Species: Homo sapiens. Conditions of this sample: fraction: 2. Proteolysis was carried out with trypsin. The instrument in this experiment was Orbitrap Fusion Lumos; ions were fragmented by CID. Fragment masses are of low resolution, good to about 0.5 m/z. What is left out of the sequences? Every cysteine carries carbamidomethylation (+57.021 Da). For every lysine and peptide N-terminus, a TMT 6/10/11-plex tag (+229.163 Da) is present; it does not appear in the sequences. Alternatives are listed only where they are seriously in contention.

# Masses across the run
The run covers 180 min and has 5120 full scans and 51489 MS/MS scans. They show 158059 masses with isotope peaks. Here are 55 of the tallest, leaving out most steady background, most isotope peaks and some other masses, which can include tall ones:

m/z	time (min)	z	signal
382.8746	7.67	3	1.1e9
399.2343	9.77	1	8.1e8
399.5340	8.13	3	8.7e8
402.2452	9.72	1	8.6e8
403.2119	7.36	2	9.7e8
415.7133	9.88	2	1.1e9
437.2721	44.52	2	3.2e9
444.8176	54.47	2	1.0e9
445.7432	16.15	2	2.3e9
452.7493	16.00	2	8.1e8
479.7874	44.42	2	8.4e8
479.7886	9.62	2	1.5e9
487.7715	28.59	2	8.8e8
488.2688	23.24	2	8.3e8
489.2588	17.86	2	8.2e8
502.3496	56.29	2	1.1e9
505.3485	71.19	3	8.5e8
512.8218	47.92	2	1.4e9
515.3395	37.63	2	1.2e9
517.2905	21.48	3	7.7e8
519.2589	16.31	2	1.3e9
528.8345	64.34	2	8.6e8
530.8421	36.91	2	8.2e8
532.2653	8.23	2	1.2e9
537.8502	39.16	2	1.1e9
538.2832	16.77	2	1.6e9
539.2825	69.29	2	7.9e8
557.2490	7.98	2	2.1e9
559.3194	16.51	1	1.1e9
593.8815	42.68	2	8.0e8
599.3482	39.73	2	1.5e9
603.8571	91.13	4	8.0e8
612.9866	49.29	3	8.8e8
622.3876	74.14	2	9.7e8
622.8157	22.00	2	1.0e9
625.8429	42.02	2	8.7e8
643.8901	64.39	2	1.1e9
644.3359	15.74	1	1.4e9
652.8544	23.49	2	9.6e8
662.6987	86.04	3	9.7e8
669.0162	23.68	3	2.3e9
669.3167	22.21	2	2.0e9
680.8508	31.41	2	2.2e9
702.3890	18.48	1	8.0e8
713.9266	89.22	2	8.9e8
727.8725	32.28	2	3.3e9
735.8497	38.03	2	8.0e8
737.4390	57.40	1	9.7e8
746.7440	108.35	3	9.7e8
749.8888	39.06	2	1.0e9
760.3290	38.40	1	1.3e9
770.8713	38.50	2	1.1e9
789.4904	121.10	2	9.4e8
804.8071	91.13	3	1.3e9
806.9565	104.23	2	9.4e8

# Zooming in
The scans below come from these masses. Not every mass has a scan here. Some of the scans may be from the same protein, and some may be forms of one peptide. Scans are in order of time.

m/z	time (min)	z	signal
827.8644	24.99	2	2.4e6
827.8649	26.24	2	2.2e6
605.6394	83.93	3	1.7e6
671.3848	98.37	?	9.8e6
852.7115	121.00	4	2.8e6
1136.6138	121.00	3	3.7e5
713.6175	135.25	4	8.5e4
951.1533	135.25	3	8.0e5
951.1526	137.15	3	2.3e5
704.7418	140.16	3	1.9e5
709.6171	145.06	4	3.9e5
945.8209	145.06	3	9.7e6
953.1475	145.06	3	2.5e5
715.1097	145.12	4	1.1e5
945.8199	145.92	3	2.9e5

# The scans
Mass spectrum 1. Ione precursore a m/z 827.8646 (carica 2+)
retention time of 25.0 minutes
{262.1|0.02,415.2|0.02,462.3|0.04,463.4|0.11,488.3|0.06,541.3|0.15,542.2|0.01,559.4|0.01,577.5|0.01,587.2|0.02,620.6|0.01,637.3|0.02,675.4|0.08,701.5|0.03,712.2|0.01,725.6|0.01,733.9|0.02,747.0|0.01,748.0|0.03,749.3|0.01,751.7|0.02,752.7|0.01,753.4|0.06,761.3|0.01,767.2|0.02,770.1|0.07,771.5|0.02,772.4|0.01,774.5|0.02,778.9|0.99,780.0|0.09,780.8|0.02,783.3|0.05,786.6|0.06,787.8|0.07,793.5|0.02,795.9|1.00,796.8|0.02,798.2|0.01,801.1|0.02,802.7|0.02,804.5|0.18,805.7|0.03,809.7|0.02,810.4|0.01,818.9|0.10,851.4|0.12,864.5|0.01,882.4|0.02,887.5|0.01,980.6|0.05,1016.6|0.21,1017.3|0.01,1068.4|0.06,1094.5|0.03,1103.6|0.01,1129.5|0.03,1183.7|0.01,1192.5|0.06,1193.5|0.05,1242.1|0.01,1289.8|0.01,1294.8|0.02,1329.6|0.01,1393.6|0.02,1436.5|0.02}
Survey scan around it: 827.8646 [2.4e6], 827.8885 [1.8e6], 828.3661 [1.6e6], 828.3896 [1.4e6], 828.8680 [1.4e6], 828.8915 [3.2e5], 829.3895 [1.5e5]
Fragment assignments:
* 262.1 = y2
* 462.3 = y4
* 488.3 = b2
* 587.2 = b3
* 818.9 = precursor-18(2+)
* 1068.4 = y9
Peptide: EEVPM[Oxidation]CSDAESR
Confidence: probable, 90%
Protein: Constitutive coactivator of peroxisome proliferator-activated receptor gamma (FAM120B, Q96EK7)

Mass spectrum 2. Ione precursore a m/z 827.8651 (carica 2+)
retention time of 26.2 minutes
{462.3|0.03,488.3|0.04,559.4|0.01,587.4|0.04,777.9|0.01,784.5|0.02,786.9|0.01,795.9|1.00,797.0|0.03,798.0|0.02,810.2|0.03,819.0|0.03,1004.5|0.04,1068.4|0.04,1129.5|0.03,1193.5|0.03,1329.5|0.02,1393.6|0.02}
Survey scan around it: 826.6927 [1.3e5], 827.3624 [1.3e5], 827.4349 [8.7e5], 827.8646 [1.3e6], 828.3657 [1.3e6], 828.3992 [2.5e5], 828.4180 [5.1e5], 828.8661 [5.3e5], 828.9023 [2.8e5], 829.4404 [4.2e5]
The same precursor as scan 1. Recurring here: scan 1's b2, b3, y4 and y9.
Fragment assignments:
* 462.3 = y4
* 488.3 = b2
* 587.4 = b3
* 819.0 = precursor-18(2+)
* 1068.4 = y9
* 1193.5 = b8
* 1393.6 = b10
Peptide: EEVPM[Oxidation]CSDAESR
Confidence: probable, 90%
Protein: Constitutive coactivator of peroxisome proliferator-activated receptor gamma (FAM120B, Q96EK7)

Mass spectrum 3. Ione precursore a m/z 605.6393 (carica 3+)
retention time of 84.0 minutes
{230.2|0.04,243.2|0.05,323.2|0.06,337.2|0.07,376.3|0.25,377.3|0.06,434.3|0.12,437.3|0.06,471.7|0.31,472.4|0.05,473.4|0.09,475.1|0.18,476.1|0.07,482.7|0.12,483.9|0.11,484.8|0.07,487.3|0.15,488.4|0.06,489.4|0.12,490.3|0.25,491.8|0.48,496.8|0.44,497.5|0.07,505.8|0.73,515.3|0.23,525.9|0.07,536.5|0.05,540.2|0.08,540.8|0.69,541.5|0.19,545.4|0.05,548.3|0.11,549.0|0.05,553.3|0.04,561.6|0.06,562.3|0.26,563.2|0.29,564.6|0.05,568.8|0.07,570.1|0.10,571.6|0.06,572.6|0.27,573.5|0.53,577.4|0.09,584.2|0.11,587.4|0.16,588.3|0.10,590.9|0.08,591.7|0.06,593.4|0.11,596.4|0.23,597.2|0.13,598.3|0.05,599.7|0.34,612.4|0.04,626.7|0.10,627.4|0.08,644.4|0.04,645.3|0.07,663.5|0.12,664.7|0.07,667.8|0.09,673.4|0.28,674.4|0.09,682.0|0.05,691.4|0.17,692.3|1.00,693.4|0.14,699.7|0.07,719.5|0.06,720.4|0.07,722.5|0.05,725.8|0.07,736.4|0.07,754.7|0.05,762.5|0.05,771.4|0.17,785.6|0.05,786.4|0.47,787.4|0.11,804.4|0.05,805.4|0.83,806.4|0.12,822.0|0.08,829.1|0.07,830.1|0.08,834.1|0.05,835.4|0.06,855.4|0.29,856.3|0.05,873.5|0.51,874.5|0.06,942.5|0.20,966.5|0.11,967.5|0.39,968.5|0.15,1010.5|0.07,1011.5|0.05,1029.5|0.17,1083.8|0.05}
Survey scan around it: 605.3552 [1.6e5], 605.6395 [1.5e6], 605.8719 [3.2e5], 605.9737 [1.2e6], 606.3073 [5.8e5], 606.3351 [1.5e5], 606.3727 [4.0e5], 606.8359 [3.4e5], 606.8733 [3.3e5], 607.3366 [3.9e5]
Fragment assignments:
* 434.3 = y3
* 471.7 = y7(2+)
* 487.3 = b2
* 488.4 = b2 M+1
* 496.8 = b6-18(2+)
* 505.8 = b6(2+)
* 515.3 = y8(2+)
* 562.3 = b7(2+)
* 563.2 = y4
* 599.7 = precursor-18(3+)
* 626.7 = b8(2+)
* 673.4 = b3
* 674.4 = b3 M+1
* 691.4 = b9(2+)
* 692.3 = y5
* 693.4 = y5 M+1
* 771.4 = b10(2+)
* 786.4 = b4
* 787.4 = b4 M+1
* 805.4 = y6
* 806.4 = y6 M+1
* 855.4 = b5-18
* 856.3 = b5-18 M+1
* 873.5 = b5
* 874.5 = b5 M+1
* 942.5 = y7
* 1010.5 = b6
* 1029.5 = y8
Peptide: QEWISHIEECVR
Confidence: confident, 99%
Protein: Pleckstrin homology domain-containing family F member 1 (PLEKHF1, Q96S99)

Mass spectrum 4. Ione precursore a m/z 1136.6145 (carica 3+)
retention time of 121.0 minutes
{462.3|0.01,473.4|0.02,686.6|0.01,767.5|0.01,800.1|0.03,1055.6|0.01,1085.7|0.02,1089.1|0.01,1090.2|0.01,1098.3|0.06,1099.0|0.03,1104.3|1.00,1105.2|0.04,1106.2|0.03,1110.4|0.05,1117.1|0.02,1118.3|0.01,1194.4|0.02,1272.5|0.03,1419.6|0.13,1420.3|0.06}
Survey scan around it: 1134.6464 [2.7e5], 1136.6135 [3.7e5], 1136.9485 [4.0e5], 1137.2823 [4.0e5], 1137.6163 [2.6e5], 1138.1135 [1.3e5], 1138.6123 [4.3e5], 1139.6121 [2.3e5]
Fragment assignments:
* 473.4 = y2
* 767.5 = y6-98
* 800.1 = b11(2+)
* 1104.3 = precursor-98(3+)
* 1272.5 = b20(2+)
* 1419.6 = b24-98(2+)
Peptide: LIRPEYAWIVQPVSGAVYDRPGAS[Phospho]PK
Confidence: possible, 55%
Protein: Nuclear pore complex protein Nup160 (NUP160, Q12769), if the peptide is right

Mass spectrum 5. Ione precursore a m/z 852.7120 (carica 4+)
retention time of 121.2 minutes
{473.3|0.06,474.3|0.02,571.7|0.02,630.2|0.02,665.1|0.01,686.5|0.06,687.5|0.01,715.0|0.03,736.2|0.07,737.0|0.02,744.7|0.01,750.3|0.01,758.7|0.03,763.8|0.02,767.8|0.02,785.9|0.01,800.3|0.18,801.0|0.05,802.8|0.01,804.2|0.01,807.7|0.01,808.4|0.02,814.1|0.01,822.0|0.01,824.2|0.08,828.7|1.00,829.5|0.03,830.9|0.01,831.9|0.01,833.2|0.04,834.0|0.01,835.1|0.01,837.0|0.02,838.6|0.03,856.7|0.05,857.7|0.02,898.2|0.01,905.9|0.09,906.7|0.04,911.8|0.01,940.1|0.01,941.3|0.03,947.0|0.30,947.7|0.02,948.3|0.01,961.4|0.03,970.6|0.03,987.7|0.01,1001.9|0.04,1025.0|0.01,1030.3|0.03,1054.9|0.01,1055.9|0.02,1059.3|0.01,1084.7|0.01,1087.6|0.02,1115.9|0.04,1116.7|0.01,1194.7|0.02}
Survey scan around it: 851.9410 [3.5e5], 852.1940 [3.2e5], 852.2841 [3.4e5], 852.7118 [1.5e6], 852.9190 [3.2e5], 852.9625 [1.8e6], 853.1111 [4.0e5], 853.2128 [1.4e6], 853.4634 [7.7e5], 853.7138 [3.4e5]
Fragment assignments:
* 473.3 = y2
* 474.3 = y2 M+1
* 715.0 = y12-98(2+)
* 758.7 = y13-98(2+)
* 800.3 = b11(2+)
* 828.7 = precursor-98(4+)
* 838.6 = b5
* 905.9 = y15(2+)
Peptide: LIRPEYAWIVQPVSGAVYDRPGAS[Phospho]PK
Confidence: likely, 80%
Lower-ranked matches: LIRPEYAWIVQPVSGAVY[Phospho]DRPGASPK (unlikely, 5%)
Protein: Nuclear pore complex protein Nup160 (NUP160, Q12769)

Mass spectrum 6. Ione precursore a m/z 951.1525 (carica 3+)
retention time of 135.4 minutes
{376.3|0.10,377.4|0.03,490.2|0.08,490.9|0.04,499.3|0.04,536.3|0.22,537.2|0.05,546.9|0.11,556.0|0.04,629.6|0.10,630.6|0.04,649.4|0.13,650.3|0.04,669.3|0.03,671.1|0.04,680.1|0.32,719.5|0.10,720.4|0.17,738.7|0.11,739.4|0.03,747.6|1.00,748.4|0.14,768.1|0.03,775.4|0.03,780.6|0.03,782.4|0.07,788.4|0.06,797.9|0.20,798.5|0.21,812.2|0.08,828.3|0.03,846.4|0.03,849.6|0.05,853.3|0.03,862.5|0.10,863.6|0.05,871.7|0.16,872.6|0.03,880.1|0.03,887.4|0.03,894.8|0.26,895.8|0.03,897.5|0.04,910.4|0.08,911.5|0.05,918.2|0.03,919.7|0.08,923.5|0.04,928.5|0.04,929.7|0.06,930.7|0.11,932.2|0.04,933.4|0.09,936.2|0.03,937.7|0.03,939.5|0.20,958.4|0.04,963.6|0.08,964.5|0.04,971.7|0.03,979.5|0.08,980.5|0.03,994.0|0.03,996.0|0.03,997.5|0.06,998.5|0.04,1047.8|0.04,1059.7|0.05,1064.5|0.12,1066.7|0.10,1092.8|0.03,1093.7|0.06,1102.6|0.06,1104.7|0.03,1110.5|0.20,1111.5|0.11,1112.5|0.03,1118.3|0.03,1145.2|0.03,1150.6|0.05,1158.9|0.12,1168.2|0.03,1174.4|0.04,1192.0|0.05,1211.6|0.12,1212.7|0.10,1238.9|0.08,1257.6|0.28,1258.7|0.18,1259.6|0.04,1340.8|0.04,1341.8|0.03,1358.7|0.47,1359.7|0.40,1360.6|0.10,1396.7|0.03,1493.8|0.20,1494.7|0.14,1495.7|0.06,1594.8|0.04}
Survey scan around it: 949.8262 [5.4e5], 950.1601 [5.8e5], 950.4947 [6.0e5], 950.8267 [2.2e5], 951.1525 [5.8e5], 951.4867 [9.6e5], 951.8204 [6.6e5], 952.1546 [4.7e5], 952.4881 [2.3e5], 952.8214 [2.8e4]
Fragment assignments:
* 376.3 = y1
* 377.4 = y1 M+1
* 536.3 = y2
* 537.2 = y2 M+1
* 629.6 = b8(2+)
* 649.4 = y3
* 650.3 = y3 M+1
* 669.3 = b3
* 680.1 = b9(2+)
* 719.5 = b10-18(2+)
* 720.4 = y4
* 747.6 = y11(2+)
* 782.4 = b4
* 797.9 = y12(2+)
* 812.2 = b12-18(2+)
* 849.6 = y5
* 862.5 = y13-18(2+)
* 871.7 = y13(2+)
* 894.8 = b13(2+)
* 910.4 = b5
* 911.5 = b5 M+1
* 963.6 = y6
* 964.5 = y6 M+1
* 971.7 = y15(2+)
* 979.5 = b6-18
* 997.5 = b6
* 998.5 = b6 M+1
* 1064.5 = y7
* 1066.7 = b16(2+)
* 1110.5 = b7
* 1111.5 = b7 M+1
* 1158.9 = b18(2+)
* 1211.6 = y8
* 1212.7 = y8 M+1
* 1257.6 = b8
* 1258.7 = b8 M+1
* 1340.8 = b9-18
* 1358.7 = b9
* 1359.7 = b9 M+1
* 1396.7 = y10
* 1493.8 = y11
* 1494.7 = y11 M+1
* 1594.8 = y12
Peptide: EM[Oxidation]YLQSLFTPGQFTNEALCK
Confidence: confident, 99%
Protein: Nuclear pore complex protein Nup160 (NUP160, Q12769)

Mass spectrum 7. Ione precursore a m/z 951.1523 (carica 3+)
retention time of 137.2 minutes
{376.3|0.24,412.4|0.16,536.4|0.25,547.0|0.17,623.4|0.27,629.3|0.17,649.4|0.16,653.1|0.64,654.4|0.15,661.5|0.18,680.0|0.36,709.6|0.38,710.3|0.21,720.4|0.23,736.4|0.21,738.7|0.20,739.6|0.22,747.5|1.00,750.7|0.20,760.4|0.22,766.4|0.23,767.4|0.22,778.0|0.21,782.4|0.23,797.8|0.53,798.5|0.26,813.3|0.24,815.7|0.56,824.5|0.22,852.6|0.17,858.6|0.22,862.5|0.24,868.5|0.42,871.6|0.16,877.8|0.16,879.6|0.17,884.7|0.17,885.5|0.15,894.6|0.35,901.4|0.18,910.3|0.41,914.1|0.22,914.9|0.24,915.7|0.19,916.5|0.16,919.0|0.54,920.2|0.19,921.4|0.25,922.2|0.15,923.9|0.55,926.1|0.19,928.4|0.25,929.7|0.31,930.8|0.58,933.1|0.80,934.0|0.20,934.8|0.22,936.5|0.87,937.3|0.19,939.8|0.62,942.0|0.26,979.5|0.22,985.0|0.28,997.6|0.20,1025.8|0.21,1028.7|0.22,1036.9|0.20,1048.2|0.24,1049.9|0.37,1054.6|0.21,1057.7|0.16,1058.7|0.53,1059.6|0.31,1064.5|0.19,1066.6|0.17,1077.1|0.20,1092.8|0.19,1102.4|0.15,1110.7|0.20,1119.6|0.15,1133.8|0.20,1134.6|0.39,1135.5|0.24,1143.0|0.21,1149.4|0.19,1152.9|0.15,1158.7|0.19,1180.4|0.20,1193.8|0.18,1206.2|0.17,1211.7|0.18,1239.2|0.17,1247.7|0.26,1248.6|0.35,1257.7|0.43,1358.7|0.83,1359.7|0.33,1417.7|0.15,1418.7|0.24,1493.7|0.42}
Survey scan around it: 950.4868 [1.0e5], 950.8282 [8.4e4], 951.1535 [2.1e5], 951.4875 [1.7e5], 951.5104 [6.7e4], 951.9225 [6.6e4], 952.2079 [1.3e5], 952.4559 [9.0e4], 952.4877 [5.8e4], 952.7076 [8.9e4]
Same precursor as scan 6, but 2 min later. The peaks in common include that scan's y3, y4, y7, y8, y11, y11(2+), y12(2+) and y13(2+).
Fragment assignments:
* 376.3 = y1
* 536.4 = y2
* 649.4 = y3
* 720.4 = y4
* 747.5 = y11(2+)
* 782.4 = b4
* 797.8 = y12(2+)
* 871.6 = y13(2+)
* 894.6 = b13(2+)
* 910.3 = b5
* 979.5 = b6-18
* 997.6 = b6
* 1064.5 = y7
* 1066.6 = b16(2+)
* 1102.4 = b17(2+)
* 1110.7 = b7
* 1158.7 = b18(2+)
* 1211.7 = y8
* 1257.7 = b8
* 1358.7 = b9
* 1359.7 = b9 M+1
* 1493.7 = y11
Peptide: EM[Oxidation]YLQSLFTPGQFTNEALCK
Confidence: confident, 99%
Protein: Nuclear pore complex protein Nup160 (NUP160, Q12769)

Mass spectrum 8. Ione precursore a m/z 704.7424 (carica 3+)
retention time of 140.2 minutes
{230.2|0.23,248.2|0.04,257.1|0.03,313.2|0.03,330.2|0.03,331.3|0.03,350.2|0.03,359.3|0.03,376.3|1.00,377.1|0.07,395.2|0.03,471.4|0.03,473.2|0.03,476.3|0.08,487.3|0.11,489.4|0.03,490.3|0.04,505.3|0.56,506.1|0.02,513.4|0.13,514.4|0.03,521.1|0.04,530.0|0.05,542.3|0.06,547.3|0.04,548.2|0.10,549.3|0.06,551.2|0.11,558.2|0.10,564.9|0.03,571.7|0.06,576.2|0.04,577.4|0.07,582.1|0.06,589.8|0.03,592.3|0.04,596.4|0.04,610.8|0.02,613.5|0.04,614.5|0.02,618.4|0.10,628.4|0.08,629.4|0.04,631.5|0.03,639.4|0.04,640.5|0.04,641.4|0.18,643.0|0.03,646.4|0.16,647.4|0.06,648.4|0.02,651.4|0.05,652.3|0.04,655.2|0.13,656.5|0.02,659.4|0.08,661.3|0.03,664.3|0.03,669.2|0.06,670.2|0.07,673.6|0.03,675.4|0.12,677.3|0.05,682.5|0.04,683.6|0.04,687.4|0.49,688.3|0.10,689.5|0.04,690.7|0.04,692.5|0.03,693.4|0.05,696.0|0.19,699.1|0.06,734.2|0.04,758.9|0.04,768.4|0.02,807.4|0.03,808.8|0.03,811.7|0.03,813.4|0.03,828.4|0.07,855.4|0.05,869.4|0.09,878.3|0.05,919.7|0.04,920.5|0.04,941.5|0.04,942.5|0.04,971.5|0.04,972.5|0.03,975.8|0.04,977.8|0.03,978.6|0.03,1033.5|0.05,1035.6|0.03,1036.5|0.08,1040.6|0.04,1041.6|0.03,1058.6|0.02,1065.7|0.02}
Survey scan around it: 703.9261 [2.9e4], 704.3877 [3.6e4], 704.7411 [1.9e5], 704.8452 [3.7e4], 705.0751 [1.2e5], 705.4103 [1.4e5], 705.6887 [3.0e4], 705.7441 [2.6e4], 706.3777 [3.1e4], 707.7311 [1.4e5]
Fragment assignments:
* 376.3 = y1
* 490.3 = b2
* 513.4 = y2
* 514.4 = y2 M+1
* 547.3 = b3
* 618.4 = a4
* 628.4 = y3
* 629.4 = y3 M+1
* 646.4 = b4
* 647.4 = b4 M+1
* 828.4 = y5
* 869.4 = b14(2+)
* 941.5 = y6
* 971.5 = b7
* 972.5 = b7 M+1
* 1058.6 = b8
Peptide: LFGVPLDSLLEADHK
Confidence: confident, 99%
Protein: Rho GTPase-activating protein 40 (ARHGAP40, Q5TG30)

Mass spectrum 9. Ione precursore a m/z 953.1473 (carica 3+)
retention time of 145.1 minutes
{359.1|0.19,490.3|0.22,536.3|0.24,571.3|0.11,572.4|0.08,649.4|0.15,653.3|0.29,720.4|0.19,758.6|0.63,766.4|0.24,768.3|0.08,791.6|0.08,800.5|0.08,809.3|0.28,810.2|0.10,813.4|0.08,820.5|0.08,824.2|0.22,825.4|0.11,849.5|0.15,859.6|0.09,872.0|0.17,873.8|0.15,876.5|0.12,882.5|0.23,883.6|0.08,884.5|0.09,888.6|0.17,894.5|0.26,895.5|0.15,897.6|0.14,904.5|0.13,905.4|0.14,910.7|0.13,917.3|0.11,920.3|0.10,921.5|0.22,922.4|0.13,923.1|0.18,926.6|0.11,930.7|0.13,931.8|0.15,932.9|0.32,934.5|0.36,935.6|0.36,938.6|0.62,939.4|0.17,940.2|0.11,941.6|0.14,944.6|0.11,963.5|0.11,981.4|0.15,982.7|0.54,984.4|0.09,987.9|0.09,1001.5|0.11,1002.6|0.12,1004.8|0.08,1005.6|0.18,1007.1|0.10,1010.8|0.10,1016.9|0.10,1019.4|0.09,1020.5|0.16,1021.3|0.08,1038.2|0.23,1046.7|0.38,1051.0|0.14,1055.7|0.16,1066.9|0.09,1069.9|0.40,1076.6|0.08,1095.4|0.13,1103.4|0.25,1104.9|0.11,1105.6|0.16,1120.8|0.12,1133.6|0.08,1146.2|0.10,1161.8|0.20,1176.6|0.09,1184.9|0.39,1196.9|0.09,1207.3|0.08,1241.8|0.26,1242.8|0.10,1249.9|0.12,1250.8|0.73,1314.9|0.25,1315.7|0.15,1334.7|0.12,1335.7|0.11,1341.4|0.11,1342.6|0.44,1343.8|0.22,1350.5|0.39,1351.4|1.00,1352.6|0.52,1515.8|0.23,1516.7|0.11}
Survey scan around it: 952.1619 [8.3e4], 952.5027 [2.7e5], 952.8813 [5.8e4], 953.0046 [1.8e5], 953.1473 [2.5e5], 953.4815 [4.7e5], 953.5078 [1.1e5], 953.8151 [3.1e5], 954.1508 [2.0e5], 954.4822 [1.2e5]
Relative to scan 6, the neutral mass is about 5.98 Da heavier. Recurring here: scan 6's y2, y3 and y4. Shifted by that mass, divided by the ion's charge: that scan's b16(2+) to 1069.9, b18(2+) to 1161.8.
Fragment assignments:
* 490.3 = b2
* 536.3 = y2
* 649.4 = y3
* 653.3 = b3
* 720.4 = y4
* 758.6 = y11(2+)
* 766.4 = b4
* 876.5 = b5-18
* 882.5 = y13(2+)
* 894.5 = b5
* 895.5 = b5 M+1
* 963.5 = b6-18
* 981.4 = b6
* 982.7 = y15(2+)
* 1046.7 = y16(2+)
* 1069.9 = b16(2+)
* 1076.6 = b7-18
* 1161.8 = b18(2+)
* 1184.9 = y18(2+)
* 1342.6 = b9
* 1343.8 = b9 M+1
* 1515.8 = y11
* 1516.7 = y11 M+1
Peptide: EMYLQSLFTPGQFTNEALCK + a sodium ion in place of a proton (+21.982 Da) (site open)
Confidence: probable, 90%
Protein: Nuclear pore complex protein Nup160 (NUP160, Q12769)

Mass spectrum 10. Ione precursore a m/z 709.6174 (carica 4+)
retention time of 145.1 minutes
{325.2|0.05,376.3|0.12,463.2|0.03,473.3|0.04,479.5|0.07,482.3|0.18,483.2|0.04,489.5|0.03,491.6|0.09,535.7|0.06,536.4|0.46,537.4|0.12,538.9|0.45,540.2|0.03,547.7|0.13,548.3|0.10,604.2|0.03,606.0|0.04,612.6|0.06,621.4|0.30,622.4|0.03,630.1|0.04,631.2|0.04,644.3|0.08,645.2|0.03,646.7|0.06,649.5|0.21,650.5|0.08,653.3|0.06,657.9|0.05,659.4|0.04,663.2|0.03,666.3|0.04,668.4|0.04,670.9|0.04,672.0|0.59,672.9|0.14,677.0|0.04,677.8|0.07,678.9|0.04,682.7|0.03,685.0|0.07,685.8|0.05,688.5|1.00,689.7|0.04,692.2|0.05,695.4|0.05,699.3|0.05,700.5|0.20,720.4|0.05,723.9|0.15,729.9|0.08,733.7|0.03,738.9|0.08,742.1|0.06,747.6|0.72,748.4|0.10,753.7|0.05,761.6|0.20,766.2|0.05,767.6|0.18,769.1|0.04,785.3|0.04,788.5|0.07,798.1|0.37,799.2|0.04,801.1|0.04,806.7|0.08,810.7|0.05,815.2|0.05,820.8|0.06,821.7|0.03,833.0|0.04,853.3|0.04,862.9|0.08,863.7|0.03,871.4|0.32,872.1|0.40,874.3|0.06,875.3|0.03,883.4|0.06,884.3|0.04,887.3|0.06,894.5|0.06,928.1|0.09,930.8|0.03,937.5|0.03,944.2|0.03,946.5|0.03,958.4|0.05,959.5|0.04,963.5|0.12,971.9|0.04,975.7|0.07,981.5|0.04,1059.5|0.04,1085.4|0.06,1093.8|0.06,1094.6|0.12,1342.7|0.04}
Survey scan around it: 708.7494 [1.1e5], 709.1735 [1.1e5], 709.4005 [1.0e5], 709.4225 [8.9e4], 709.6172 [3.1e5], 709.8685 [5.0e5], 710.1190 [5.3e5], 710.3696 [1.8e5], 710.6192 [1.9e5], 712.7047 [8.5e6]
Against scan 7, the neutral mass is about 15.99 Da lighter. The peaks in common include that scan's y1, y2, y3, y11(2+), y12(2+) and y13(2+). Shifted by that mass: scan 7's b5 to 894.5, b6 to 981.5, b7 to 1094.6, b9 to 1342.7.
Fragment assignments:
* 376.3 = y1
* 482.3 = y6(2+)
* 536.4 = y2
* 537.4 = y2 M+1
* 621.4 = b8(2+)
* 649.5 = y3
* 650.5 = y3 M+1
* 653.3 = b3
* 672.0 = b9(2+)
* 738.9 = y11-17(2+) or y11-18(2+)
* 747.6 = y11(2+)
* 798.1 = y12(2+)
* 862.9 = y13-17(2+) or y13-18(2+)
* 871.4 = y13(2+)
* 894.5 = b5
* 928.1 = y14(2+) or b14-18(2+)
* 946.5 = y6-17
* 963.5 = y6
* 981.5 = b6
* 1094.6 = b7
* 1342.7 = b9
Peptide: EMYLQSLFTPGQFTNEALCK
Confidence: confident, 99%
Protein: Nuclear pore complex protein Nup160 (NUP160, Q12769)

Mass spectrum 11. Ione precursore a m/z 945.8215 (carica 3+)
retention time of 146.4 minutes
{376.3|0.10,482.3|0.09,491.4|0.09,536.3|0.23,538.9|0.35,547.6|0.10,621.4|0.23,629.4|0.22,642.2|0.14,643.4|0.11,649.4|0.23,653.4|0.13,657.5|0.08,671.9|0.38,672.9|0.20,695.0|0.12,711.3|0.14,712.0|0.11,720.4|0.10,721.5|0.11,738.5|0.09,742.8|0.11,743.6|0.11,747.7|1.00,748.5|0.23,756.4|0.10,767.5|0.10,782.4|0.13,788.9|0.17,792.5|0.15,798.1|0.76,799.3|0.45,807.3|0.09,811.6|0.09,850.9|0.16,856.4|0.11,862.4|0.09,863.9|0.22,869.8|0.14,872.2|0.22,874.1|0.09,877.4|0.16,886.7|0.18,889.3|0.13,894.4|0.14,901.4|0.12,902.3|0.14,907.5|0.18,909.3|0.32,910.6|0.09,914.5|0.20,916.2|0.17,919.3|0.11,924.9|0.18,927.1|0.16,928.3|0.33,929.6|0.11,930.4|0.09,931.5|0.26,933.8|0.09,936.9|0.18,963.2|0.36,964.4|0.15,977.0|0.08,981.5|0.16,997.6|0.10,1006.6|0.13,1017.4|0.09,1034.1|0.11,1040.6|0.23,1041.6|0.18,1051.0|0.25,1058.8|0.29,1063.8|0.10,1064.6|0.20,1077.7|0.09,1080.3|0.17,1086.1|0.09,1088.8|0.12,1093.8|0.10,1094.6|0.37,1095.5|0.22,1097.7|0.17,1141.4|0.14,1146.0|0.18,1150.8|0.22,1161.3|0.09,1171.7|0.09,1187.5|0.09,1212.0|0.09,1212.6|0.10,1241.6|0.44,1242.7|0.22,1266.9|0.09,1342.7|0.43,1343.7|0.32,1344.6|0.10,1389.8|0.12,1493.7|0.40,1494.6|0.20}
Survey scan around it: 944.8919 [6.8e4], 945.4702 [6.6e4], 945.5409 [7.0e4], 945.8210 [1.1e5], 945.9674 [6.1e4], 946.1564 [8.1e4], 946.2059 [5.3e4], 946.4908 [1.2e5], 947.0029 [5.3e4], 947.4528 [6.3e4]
The same neutral mass as scan 10, at another charge. The peaks in common include scan 10's b7, b9, b9(2+), y1, y2, y3, y11(2+) and y12(2+).
Fragment assignments:
* 376.3 = y1
* 536.3 = y2
* 649.4 = y3
* 653.4 = b3
* 671.9 = b9(2+)
* 720.4 = y4
* 747.7 = y11(2+)
* 798.1 = y12(2+)
* 877.4 = b5-17 or b13-18(2+)
* 886.7 = b13(2+)
* 894.4 = b5
* 928.3 = y14(2+)
* 936.9 = b14(2+)
* 964.4 = b6-17
* 981.5 = b6
* 1064.6 = y7
* 1094.6 = b7
* 1095.5 = b7 M+1
* 1150.8 = b18(2+)
* 1241.6 = b8
* 1242.7 = b8 M+1
* 1342.7 = b9
* 1343.7 = b9 M+1
* 1493.7 = y11
* 1494.6 = y11 M+1
Peptide: EMYLQSLFTPGQFTNEALCK
Confidence: confident, 99%
Protein: Nuclear pore complex protein Nup160 (NUP160, Q12769)

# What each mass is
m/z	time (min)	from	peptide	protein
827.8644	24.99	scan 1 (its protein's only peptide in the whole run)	EEVPM[Oxidation]CSDAESR	FAM120B (rests on one peptide)
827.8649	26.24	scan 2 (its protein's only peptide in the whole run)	EEVPM[Oxidation]CSDAESR	FAM120B (rests on one peptide)
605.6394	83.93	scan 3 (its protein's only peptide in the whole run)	QEWISHIEECVR	PLEKHF1 (rests on one peptide)
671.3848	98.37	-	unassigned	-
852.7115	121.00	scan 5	LIRPEYAWIVQPVSGAVYDRPGAS[Phospho]PK (site uncertain)	NUP160
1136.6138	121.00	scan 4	LIRPEYAWIVQPVSGAVYDRPGAS[Phospho]PK (uncertain)	NUP160, if the peptide is right
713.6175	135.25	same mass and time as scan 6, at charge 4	EM[Oxidation]YLQSLFTPGQFTNEALCK	NUP160
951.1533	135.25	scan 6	EM[Oxidation]YLQSLFTPGQFTNEALCK	NUP160
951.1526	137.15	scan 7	EM[Oxidation]YLQSLFTPGQFTNEALCK	NUP160
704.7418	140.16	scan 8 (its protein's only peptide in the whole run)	LFGVPLDSLLEADHK	ARHGAP40 (rests on one peptide)
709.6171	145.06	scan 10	EMYLQSLFTPGQFTNEALCK	NUP160
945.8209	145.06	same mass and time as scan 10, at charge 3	EMYLQSLFTPGQFTNEALCK	NUP160
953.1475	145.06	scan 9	EMYLQSLFTPGQFTNEALCK plus a sodium ion in place of a proton (+21.982 Da), site not determined	NUP160
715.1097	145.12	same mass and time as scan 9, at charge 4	EMYLQSLFTPGQFTNEALCK with a sodium ion in place of a proton (+21.982 Da); the site is not settled	NUP160
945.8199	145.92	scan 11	EMYLQSLFTPGQFTNEALCK	NUP160

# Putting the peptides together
- Scans 5, 6, 7, 9, 10 and 11: 2 peptides of Nuclear pore complex protein Nup160 (NUP160, Q12769). These scans cover residues 455-474 and 1134-1159 of its 1436 residues. Scan 4 may belong here too.